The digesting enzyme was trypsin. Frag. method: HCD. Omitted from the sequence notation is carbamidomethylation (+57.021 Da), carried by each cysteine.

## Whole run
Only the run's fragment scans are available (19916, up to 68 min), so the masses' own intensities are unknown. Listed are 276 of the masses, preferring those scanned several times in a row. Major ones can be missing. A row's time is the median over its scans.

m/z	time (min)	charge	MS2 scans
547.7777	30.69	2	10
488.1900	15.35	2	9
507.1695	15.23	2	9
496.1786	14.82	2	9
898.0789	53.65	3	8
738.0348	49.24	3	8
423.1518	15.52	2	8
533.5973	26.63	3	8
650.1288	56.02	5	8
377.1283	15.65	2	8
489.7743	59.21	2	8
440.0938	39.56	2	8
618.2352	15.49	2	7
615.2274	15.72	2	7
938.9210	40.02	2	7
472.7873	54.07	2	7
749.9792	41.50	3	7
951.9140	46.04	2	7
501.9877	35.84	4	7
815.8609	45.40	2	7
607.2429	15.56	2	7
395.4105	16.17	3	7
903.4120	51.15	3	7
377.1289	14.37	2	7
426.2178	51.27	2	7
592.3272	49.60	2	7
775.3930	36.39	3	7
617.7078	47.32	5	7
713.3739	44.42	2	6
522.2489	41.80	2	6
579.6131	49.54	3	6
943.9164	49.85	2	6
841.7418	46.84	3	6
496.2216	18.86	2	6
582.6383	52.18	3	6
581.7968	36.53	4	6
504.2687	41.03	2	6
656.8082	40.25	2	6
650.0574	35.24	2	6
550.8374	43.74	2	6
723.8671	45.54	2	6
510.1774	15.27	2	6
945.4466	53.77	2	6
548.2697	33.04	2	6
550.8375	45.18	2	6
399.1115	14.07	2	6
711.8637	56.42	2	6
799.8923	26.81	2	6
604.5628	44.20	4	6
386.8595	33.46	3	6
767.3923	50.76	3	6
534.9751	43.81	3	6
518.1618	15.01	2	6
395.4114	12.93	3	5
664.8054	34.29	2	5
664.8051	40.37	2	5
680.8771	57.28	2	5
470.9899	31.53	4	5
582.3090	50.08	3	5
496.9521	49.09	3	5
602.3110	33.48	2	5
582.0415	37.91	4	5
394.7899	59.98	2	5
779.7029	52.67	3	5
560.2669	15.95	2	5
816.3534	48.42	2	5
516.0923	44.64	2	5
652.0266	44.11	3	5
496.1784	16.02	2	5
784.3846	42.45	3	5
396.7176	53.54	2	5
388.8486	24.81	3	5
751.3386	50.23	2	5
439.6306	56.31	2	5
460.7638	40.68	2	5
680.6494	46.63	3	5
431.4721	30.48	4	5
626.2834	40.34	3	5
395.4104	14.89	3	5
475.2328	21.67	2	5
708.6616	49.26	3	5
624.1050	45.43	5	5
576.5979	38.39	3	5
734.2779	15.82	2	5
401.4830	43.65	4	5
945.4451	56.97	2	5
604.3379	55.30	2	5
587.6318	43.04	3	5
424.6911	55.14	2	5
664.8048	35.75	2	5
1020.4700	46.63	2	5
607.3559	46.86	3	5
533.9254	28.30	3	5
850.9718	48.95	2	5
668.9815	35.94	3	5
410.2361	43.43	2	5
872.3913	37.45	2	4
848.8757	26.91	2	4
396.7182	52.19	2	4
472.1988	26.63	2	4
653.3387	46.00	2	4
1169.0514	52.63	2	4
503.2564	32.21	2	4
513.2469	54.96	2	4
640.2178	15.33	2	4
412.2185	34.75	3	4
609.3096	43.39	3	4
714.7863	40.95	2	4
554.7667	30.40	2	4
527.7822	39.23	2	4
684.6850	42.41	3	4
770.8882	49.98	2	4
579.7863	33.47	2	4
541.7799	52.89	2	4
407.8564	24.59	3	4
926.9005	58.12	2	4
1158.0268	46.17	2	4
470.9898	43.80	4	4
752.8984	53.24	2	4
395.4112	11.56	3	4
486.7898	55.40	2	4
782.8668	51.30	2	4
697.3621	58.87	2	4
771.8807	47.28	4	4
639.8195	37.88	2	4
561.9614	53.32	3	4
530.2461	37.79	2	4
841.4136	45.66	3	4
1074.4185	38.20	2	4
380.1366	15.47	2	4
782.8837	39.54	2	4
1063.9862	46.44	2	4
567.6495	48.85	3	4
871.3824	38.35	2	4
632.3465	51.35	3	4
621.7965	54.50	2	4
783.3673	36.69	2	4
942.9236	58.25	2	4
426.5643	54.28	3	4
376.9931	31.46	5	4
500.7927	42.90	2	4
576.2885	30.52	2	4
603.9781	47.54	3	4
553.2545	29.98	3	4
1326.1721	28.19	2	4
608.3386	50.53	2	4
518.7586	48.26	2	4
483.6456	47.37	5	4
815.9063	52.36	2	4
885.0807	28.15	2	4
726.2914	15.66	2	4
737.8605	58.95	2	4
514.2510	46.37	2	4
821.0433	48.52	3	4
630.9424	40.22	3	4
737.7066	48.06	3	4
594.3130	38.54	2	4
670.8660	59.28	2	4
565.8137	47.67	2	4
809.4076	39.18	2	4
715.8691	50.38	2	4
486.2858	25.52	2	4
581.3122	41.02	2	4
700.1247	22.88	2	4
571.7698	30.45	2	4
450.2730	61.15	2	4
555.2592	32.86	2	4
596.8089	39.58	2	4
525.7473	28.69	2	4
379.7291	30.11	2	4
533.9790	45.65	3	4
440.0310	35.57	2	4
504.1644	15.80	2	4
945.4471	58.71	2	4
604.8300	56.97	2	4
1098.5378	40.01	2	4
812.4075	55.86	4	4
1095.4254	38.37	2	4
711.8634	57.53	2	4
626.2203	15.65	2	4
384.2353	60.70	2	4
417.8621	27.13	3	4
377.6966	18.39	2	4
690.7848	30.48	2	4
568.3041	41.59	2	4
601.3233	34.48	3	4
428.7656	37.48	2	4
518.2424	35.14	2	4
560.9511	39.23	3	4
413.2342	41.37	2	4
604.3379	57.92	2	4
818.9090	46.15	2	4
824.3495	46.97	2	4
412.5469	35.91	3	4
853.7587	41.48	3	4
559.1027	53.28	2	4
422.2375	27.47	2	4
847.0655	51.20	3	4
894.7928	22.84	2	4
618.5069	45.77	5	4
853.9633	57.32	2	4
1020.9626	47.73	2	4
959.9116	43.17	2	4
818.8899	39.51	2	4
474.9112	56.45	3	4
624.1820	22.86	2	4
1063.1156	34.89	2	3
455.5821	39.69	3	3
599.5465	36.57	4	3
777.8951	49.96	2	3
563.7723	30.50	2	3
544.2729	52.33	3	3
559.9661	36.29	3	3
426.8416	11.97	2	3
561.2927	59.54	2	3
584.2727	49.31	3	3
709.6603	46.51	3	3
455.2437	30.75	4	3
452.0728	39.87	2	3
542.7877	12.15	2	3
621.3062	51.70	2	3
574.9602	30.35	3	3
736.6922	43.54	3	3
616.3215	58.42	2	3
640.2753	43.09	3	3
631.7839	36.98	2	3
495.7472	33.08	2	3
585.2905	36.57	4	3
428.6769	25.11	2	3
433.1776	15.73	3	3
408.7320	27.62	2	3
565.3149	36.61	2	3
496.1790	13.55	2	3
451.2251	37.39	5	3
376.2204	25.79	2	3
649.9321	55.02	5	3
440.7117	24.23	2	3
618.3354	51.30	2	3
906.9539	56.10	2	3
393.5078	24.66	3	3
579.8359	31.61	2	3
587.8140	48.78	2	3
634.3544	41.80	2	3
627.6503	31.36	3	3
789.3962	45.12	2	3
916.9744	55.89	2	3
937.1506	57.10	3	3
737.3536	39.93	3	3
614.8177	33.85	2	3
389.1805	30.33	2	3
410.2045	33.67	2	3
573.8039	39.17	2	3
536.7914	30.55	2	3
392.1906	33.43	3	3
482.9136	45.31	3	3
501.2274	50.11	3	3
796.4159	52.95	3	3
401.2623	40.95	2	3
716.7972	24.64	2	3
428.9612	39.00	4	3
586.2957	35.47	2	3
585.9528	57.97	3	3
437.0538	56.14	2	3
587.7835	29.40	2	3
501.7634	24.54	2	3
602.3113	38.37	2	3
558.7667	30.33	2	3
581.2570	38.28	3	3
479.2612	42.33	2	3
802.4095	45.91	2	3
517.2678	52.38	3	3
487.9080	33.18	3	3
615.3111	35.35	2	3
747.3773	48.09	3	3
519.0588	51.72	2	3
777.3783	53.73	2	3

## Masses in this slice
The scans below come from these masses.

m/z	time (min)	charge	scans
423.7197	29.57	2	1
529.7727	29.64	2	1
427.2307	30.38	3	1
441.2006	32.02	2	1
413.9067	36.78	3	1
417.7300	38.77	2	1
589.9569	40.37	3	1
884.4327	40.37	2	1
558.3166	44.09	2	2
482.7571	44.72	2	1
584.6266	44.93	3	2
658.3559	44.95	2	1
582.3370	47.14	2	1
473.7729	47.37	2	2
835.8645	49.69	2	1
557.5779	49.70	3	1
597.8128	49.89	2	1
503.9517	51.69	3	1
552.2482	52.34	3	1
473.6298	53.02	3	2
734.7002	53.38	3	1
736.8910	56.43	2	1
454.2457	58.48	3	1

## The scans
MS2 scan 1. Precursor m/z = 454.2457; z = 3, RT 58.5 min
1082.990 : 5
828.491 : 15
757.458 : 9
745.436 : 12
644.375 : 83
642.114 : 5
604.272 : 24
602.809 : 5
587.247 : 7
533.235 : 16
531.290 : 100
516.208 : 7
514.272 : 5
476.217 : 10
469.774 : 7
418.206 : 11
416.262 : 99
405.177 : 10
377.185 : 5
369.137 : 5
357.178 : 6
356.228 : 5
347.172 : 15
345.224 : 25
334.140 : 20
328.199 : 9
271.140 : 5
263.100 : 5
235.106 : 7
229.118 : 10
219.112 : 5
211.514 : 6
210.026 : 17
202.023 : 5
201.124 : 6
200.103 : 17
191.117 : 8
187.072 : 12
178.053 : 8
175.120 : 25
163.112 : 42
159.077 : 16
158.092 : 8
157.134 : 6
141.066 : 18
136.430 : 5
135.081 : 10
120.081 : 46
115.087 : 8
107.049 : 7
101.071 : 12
Best candidate: ADFAQAILDAGLR
Estimated confidence: 99%
Annotated peaks:
175.12  y1
345.22  y3
416.26  y4
531.29  y5
644.38  y6
757.46  y7
828.49  y8
187.07  b2
334.14  b3
405.18  b4
533.24  b5
604.27  b6
158.09  y1-NH3
328.20  y3-NH3
469.77  y9-H2O(2+)
516.21  b5-NH3
587.25  b6-NH3
159.08  a2
377.19  a4
191.12  internal FA-CO
200.10  internal AQ
201.12  internal LD-CO
219.11  internal FA
229.12  internal LD
271.14  internal AQA
347.17  internal FAQ
357.18  internal LDAG
418.21  internal FAQA
101.07  immonium Q
120.08  immonium F

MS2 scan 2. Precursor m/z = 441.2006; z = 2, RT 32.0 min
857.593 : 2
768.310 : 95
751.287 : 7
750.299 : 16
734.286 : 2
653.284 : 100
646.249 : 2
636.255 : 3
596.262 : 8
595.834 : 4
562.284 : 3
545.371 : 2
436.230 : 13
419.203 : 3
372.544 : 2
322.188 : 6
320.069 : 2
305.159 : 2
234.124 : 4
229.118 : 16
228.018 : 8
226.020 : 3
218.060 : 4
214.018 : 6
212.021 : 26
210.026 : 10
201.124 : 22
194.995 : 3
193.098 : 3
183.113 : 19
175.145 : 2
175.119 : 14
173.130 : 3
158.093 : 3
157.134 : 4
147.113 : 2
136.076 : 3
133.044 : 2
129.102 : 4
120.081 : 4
Best candidate: LDGCNFR
Estimated confidence: 99%
Annotated peaks:
175.12  y1
322.19  y2
436.23  y3
596.26  y4
653.28  y5
768.31  y6
229.12  b2
158.09  y1-NH3
305.16  y2-NH3
419.20  y3-NH3
636.26  y5-NH3
750.30  y6-H2O
751.29  y6-NH3
201.12  a2
218.06  internal GC
120.08  immonium F
133.04  immonium C(cam)

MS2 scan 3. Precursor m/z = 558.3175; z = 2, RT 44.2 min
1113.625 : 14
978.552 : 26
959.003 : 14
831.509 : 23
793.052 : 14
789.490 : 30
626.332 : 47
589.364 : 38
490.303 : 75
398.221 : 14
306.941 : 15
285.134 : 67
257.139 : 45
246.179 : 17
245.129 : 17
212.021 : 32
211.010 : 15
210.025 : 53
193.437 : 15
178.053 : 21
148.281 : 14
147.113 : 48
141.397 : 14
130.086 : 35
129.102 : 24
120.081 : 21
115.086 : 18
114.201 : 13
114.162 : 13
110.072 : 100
Best candidate: HFIVEPFVK
Estimated confidence: 99%
Annotated peaks:
147.11  y1
246.18  y2
490.30  y4
831.51  y7
978.55  y8
285.13  b2
398.22  b3
626.33  b5
129.10  y1-H2O
130.09  y1-NH3
257.14  a2
245.13  internal PF
110.07  immonium H
120.08  immonium F

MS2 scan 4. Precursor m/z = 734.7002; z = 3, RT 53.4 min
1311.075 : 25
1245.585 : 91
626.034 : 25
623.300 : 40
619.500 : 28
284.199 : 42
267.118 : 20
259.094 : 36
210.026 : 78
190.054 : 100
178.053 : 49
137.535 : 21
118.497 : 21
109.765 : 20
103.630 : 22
Best candidate: [Acetyl]-M[Oxidation]EEIGIILPEKDDQVTDAK
Estimated confidence: 60%
Could also be: another sequence or form - 40%
Annotated peaks:
1245.59  y11
623.30  y11(2+)
190.05  b1
284.20  internal IGI

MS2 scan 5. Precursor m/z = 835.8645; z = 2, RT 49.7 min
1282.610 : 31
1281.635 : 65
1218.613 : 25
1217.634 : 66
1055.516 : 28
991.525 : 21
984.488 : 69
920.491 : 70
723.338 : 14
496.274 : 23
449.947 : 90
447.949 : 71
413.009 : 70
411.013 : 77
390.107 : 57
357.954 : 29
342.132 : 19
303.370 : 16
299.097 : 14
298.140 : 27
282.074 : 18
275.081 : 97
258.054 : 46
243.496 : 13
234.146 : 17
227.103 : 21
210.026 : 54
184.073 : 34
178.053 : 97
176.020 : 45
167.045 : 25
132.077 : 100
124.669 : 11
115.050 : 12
Best candidate: NCDPEAPLMM[Oxidation]YVSK
Estimated confidence: 50%
Could also be: NCDPEAPLM[Oxidation]MYVSK - 40%
Annotated peaks (first sequence):
234.15  y2
496.27  y4
984.49  y8
1055.52  y9
1281.64  y11
275.08  b2
390.11  b3
920.49  y8-CH4SO
991.53  y9-CH4SO
258.05  b2-NH3
298.14  internal PEA
342.13  internal DPE

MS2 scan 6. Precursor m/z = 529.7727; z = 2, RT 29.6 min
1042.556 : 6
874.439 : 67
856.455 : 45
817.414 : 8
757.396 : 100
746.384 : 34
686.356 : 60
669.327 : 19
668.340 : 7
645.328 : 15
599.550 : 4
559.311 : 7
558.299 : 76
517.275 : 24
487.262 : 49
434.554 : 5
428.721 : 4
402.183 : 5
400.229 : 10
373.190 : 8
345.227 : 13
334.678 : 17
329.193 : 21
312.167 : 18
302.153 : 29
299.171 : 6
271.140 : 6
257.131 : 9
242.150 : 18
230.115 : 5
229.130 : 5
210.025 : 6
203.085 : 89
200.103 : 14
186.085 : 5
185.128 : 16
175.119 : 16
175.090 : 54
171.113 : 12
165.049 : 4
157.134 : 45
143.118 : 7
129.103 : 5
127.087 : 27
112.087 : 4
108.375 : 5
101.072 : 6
Best candidate: AMVAQASAPGR
Estimated confidence: 99%
Annotated peaks:
175.12  y1
329.19  y3
400.23  y4
487.26  y5
558.30  y6
686.36  y7
757.40  y8
856.46  y9
203.09  b2
302.15  b3
373.19  b4
312.17  y3-NH3
271.14  y6-NH3(2+)
669.33  y7-NH3
334.68  y7-H2O(2+)
175.09  a2
143.12  internal VA-CO
171.11  internal VA
200.10  internal AQ
230.12  internal ASA
299.17  internal VAQ
101.07  immonium Q
112.09  immonium R-NH3
Looks chimeric with: ALGATQGDVAR (2+), giving b2 185.13, b3 242.15, y3 345.23, y5 517.28, y6 645.33, y8 817.41, y9 874.44

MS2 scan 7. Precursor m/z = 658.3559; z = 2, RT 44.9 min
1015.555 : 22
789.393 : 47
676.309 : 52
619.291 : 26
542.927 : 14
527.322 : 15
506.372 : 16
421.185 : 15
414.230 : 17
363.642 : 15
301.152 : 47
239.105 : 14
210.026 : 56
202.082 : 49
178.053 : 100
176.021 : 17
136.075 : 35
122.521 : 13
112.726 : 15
Best candidate: SNVLLLGPTGCGK
Estimated confidence: 99%
Annotated peaks:
421.19  y4
619.29  y6
676.31  y7
789.39  y8
1015.56  y10
202.08  b2
301.15  b3
414.23  b4
527.32  b5

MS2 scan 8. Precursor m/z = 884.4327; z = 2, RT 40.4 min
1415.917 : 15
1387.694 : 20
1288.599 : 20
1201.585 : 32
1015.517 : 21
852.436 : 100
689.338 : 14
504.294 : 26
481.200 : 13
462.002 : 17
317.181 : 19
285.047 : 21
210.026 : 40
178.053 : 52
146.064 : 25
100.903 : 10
Best candidate: RYALPEGIDADSVM[Oxidation]SK
Estimated confidence: 90%
Annotated peaks:
689.34  y13(2+)
504.29  b4
1015.52  b9
1201.59  b11
1288.60  b12
1387.69  b13
317.18  y3-CH4SO
852.44  p-CH4SO(2+)

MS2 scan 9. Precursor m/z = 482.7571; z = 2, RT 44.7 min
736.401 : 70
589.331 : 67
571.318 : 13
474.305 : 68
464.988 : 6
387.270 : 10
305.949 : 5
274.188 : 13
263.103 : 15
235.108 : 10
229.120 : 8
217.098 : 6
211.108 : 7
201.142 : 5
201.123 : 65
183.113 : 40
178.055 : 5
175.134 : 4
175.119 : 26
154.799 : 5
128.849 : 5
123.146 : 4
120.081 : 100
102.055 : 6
Best candidate: EVFDSIVR
Estimated confidence: 99%
Annotated peaks:
175.12  y1
274.19  y2
387.27  y3
474.31  y4
589.33  y5
736.40  y6
229.12  b2
571.32  y5-H2O
211.11  b2-H2O
102.06  a1
201.12  a2
235.11  internal FD-CO
263.10  internal FD
120.08  immonium F

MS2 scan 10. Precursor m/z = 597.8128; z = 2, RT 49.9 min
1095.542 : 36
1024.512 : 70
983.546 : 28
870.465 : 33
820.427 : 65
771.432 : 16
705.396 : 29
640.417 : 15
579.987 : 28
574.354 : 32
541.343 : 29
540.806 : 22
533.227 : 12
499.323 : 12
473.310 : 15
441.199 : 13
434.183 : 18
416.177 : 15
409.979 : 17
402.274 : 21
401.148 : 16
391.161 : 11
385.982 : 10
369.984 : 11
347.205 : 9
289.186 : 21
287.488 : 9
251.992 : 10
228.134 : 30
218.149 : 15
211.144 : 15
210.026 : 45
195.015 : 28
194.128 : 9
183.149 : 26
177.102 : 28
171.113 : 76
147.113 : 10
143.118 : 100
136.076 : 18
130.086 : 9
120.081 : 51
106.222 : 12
Best candidate: VAGFDMTALAAK
Estimated confidence: 99%
Annotated peaks:
147.11  y1
218.15  y2
289.19  y3
402.27  y4
473.31  y5
574.35  y6
705.40  y7
820.43  y8
1024.51  y10
1095.54  y11
171.11  b2
228.13  b3
130.09  y1-NH3
143.12  a2
391.16  internal AGFD
120.08  immonium F
Looks chimeric with: LPLDDVPAVVR (2+), giving b2 211.14, y5 541.34, y6 640.42, y8 870.47, y9 983.55

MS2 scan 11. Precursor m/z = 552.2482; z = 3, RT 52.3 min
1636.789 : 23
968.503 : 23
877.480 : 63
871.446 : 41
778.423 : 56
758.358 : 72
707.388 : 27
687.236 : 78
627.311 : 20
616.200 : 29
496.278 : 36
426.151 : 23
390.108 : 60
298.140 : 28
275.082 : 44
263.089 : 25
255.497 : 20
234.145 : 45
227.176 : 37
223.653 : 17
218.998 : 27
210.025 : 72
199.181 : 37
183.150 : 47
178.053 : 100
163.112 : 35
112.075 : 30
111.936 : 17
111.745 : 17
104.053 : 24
Best candidate: NCDPEAPLMMYVSK
Estimated confidence: 99%
Annotated peaks:
234.15  y2
496.28  y4
627.31  y5
758.36  y6
871.45  y7
968.50  y8
275.08  b2
390.11  b3
616.20  b5
687.24  b6
263.09  internal MM
298.14  internal PEA
426.15  internal MMY
104.05  immonium M

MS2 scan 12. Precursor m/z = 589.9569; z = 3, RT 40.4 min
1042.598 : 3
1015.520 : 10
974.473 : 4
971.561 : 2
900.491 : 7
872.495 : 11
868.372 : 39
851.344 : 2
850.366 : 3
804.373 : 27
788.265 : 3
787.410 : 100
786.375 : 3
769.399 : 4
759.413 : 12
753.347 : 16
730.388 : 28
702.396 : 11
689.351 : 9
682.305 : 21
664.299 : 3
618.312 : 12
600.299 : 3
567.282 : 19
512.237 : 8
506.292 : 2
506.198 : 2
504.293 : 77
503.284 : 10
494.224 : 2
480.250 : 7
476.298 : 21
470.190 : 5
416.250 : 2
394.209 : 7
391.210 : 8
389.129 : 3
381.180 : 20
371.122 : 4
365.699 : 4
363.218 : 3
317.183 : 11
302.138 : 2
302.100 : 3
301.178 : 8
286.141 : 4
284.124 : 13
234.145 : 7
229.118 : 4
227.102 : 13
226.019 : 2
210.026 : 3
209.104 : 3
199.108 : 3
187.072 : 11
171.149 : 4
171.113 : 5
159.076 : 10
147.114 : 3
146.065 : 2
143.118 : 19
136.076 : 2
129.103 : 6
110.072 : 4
Best candidate: RYALPEGIDADSVM[Oxidation]SK
Estimated confidence: 99%
Annotated peaks:
147.11  y1
234.15  y2
381.18  y3
480.25  y4
567.28  y5
682.31  y6
753.35  y7
868.37  y8
391.21  b3
504.29  b4
301.18  b5(2+)
730.39  b6
365.70  b6(2+)
787.41  b7
394.21  b7(2+)
900.49  b8
1015.52  b9
129.10  y1-H2O
317.18  y3-CH4SO
416.25  y4-CH4SO
503.28  y5-CH4SO
618.31  y6-CH4SO
664.30  y6-H2O
689.35  y7-CH4SO
804.37  y8-CH4SO
850.37  y8-H2O
851.34  y8-NH3
769.40  b7-H2O
363.22  a3
476.30  a4
702.40  a6
759.41  a7
872.50  a8
143.12  internal GI-CO
159.08  internal EG-CO
171.11  internal GI
187.07  internal EG
199.11  internal PE-CO
227.10  internal PE
229.12  internal ID
284.12  internal PEG
286.14  internal GID
302.10  internal DAD
302.14  internal DSV
389.13  internal DADS
512.24  internal PEGID
136.08  immonium Y

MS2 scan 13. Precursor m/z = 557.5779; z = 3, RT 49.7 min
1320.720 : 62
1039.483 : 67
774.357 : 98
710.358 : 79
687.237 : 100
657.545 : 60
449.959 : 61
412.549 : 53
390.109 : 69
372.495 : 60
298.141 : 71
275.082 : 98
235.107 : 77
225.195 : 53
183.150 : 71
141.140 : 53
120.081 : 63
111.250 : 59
Compared with scan 11, this peptide measures about 15.99 Da heavier. Recurring here: scan 11's b2, b3 and b6. Shifted by that mass: that scan's y6 to 774.36.
Best candidate: NCDPEAPLMM[Oxidation]YVSK
Estimated confidence: 55%
Could also be: NCDPEAPLM[Oxidation]MYVSK - 35%
Annotated peaks (first sequence):
774.36  y6
275.08  b2
390.11  b3
687.24  b6
710.36  y6-CH4SO
298.14  internal PEA

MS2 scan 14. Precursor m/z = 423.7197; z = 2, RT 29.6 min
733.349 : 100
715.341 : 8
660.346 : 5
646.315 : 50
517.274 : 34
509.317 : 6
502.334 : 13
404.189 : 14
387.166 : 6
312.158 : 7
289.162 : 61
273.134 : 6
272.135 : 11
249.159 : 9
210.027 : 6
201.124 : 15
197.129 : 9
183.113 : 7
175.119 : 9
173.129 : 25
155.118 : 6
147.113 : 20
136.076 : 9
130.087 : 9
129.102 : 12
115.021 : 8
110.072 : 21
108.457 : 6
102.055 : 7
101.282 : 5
Best candidate: LSELDNR
Estimated confidence: 99%
Annotated peaks:
175.12  y1
289.16  y2
404.19  y3
517.27  y4
646.32  y5
733.35  y6
201.12  b2
272.14  y2-NH3
387.17  y3-NH3
715.34  y6-H2O
183.11  b2-H2O
312.16  b3-H2O
173.13  a2
102.06  immonium E

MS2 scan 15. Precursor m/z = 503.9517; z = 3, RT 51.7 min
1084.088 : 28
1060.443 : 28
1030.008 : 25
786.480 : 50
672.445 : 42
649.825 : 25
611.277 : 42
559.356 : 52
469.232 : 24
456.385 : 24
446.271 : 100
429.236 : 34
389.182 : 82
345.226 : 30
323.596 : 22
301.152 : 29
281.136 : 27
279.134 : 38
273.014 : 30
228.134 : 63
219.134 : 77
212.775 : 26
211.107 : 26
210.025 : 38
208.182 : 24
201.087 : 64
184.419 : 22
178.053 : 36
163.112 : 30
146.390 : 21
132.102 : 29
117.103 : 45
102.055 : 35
Best candidate: VQPNGDINLLTGIR
Estimated confidence: 99%
Annotated peaks:
345.23  y3
446.27  y4
559.36  y5
672.45  y6
786.48  y7
228.13  b2
611.28  b6
211.11  b2-NH3

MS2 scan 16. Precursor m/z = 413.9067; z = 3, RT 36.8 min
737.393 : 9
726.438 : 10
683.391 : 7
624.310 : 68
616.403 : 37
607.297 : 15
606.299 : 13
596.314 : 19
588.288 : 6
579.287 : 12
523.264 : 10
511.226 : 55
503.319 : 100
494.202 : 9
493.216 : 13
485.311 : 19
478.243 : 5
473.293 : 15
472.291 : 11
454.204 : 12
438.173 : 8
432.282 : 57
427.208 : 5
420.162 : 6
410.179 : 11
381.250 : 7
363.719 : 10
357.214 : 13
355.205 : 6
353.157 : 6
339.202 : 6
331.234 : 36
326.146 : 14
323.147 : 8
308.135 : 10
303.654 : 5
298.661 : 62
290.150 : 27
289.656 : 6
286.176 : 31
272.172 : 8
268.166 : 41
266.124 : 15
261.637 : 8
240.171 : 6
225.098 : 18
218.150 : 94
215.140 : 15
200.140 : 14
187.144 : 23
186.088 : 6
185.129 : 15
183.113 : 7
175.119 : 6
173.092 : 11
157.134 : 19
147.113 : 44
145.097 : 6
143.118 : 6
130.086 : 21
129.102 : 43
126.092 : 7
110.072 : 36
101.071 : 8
Best candidate: TSHQGLLATIAK
Estimated confidence: 99%
Annotated peaks:
147.11  y1
218.15  y2
331.23  y3
432.28  y4
503.32  y5
616.40  y6
326.15  b3
454.20  b4
511.23  b5
624.31  b6
737.39  b7
129.10  y1-H2O
130.09  y1-NH3
200.14  y2-H2O
485.31  y5-H2O
308.14  b3-H2O
493.22  b5-H2O
494.20  b5-NH3
606.30  b6-H2O
303.65  b6-H2O(2+)
596.31  a6
145.10  internal AT-CO
157.13  internal LA-CO
173.09  internal AT
185.13  internal LA
186.09  internal QG
187.14  internal TI-CO
215.14  internal TI
225.10  internal SH
266.12  internal HQ
268.17  internal LAT-H2O
286.18  internal LAT
323.15  internal HQG
353.16  internal SHQ
357.21  internal ATIA
410.18  internal SHQG
101.07  immonium Q
110.07  immonium H

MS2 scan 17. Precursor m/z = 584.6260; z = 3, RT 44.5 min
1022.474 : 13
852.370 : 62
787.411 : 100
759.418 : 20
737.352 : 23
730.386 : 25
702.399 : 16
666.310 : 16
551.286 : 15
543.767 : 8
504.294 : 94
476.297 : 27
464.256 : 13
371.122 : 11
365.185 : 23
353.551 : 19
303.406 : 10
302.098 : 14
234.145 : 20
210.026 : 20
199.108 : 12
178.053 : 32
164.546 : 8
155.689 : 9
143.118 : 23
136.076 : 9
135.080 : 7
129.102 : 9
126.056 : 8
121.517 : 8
Against scan 12, the neutral mass is about 15.99 Da lighter. Shared peaks include scan 12's b4, b6, b7 and y2. Shifted by that mass: that scan's y3 to 365.19, y4 to 464.26, y5 to 551.29, y6 to 666.31, y7 to 737.35.
Best candidate: RYALPEGIDADSVMSK
Estimated confidence: 99%
Annotated peaks:
234.15  y2
365.19  y3
464.26  y4
551.29  y5
666.31  y6
737.35  y7
852.37  y8
1022.47  y10
504.29  b4
730.39  b6
787.41  b7
129.10  y1-H2O
476.30  a4
702.40  a6
759.42  a7
302.10  internal DAD
136.08  immonium Y

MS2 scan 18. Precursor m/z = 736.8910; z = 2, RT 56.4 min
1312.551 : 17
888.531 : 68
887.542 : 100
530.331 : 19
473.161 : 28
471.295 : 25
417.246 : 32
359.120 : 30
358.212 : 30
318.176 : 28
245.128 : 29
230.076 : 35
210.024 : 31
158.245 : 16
Best candidate: NDENIPFLLVGNK
Estimated confidence: 99%
Annotated peaks:
318.18  y3
417.25  y4
530.33  y5
887.54  y8
230.08  b2
359.12  b3
473.16  b4
245.13  internal PF
358.21  internal IPF
471.30  internal IPFL

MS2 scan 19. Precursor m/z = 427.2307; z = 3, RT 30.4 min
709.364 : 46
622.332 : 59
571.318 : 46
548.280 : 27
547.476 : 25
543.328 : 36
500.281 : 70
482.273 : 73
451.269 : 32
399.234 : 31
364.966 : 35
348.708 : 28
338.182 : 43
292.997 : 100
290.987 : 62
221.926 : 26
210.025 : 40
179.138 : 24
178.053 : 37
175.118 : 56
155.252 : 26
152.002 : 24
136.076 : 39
Best candidate: RIETASGNLYR
Estimated confidence: 99%
Annotated peaks:
175.12  y1
338.18  y2
451.27  y3
622.33  y5
709.36  y6
399.23  b3
500.28  b4
571.32  b5
548.28  y4-NH3
482.27  b4-H2O
543.33  a5
136.08  immonium Y

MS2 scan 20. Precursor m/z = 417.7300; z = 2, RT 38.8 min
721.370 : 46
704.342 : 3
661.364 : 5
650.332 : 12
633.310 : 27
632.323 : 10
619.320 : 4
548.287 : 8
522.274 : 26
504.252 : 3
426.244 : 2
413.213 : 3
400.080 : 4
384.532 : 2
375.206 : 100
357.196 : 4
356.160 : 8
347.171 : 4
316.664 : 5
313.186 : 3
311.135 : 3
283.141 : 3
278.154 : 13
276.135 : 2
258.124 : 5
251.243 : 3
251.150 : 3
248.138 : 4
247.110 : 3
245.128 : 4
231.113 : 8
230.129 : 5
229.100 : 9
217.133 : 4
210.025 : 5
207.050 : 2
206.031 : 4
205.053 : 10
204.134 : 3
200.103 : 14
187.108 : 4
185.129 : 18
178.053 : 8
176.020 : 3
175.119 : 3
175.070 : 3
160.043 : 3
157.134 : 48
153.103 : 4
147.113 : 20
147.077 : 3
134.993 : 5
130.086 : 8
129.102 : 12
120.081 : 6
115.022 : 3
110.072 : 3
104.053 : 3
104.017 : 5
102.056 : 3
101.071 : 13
Best candidate: LAQFPMK
Estimated confidence: 99%
Annotated peaks:
147.11  y1
278.15  y2
375.21  y3
522.27  y4
650.33  y5
721.37  y6
185.13  b2
313.19  b3
129.10  y1-H2O
130.09  y1-NH3
357.20  y3-H2O
633.31  y5-NH3
704.34  y6-NH3
157.13  a2
200.10  internal AQ
217.13  internal FP-CO
229.10  internal PM
245.13  internal FP
248.14  internal QF-CO
276.14  internal QF
347.17  internal AQF
101.07  immonium Q
104.05  immonium M
120.08  immonium F

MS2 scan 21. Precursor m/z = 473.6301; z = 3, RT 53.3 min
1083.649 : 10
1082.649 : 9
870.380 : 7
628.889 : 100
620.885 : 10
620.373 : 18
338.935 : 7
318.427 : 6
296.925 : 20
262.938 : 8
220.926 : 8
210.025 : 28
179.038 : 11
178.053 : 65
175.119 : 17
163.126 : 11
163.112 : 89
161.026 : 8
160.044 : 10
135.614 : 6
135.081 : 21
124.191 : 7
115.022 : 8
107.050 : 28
Best candidate: none found

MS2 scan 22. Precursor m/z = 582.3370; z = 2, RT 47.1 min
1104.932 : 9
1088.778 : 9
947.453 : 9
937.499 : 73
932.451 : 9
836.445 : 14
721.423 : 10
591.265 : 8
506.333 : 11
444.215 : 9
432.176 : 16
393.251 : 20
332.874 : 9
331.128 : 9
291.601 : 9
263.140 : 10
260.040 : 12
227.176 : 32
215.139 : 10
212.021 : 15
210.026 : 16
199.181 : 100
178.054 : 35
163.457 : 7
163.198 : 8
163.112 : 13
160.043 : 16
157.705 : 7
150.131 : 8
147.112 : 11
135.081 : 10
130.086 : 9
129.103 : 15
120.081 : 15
Best candidate: IITDNTLFVK
Estimated confidence: 99%
Annotated peaks:
147.11  y1
393.25  y3
506.33  y4
721.42  y6
836.45  y7
937.50  y8
227.18  b2
129.10  y1-H2O
130.09  y1-NH3
199.18  a2
215.14  internal IT
432.18  internal TDNT
120.08  immonium F

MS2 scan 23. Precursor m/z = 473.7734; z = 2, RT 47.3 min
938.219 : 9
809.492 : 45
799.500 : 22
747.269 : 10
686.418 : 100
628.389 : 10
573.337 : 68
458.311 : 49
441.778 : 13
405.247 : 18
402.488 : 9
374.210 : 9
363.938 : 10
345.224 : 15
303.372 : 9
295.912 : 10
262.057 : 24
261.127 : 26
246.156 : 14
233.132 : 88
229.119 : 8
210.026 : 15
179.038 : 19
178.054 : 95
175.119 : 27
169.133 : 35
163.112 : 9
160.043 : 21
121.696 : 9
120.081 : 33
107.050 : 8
Best candidate: M[Oxidation]LLDIVAR
Estimated confidence: 99%
Annotated peaks:
175.12  y1
246.16  y2
345.22  y3
458.31  y4
573.34  y5
686.42  y6
799.50  y7
261.13  b2
374.21  b3
233.13  a2
229.12  internal LD

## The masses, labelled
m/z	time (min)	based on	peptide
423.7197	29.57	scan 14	LSELDNR
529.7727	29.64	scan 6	AMVAQASAPGR
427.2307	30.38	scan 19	RIETASGNLYR
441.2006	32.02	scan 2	LDGCNFR
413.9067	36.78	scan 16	TSHQGLLATIAK
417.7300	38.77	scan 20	LAQFPMK
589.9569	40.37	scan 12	RYALPEGIDADSVM[Oxidation]SK
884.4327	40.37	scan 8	RYALPEGIDADSVM[Oxidation]SK
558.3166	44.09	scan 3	HFIVEPFVK
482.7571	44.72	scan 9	EVFDSIVR
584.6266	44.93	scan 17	RYALPEGIDADSVMSK
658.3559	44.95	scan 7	SNVLLLGPTGCGK
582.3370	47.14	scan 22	IITDNTLFVK
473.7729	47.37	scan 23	M[Oxidation]LLDIVAR
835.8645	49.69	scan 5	NCDPEAPLMM[Oxidation]YVSK (site uncertain)
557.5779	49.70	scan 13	NCDPEAPLMM[Oxidation]YVSK (site uncertain)
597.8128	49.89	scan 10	VAGFDMTALAAK
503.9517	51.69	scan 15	VQPNGDINLLTGIR
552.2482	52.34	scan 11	NCDPEAPLMMYVSK
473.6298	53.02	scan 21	unlabelled
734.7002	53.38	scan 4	[Acetyl]-M[Oxidation]EEIGIILPEKDDQVTDAK (uncertain)
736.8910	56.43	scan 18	NDENIPFLLVGNK
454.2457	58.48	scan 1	ADFAQAILDAGLR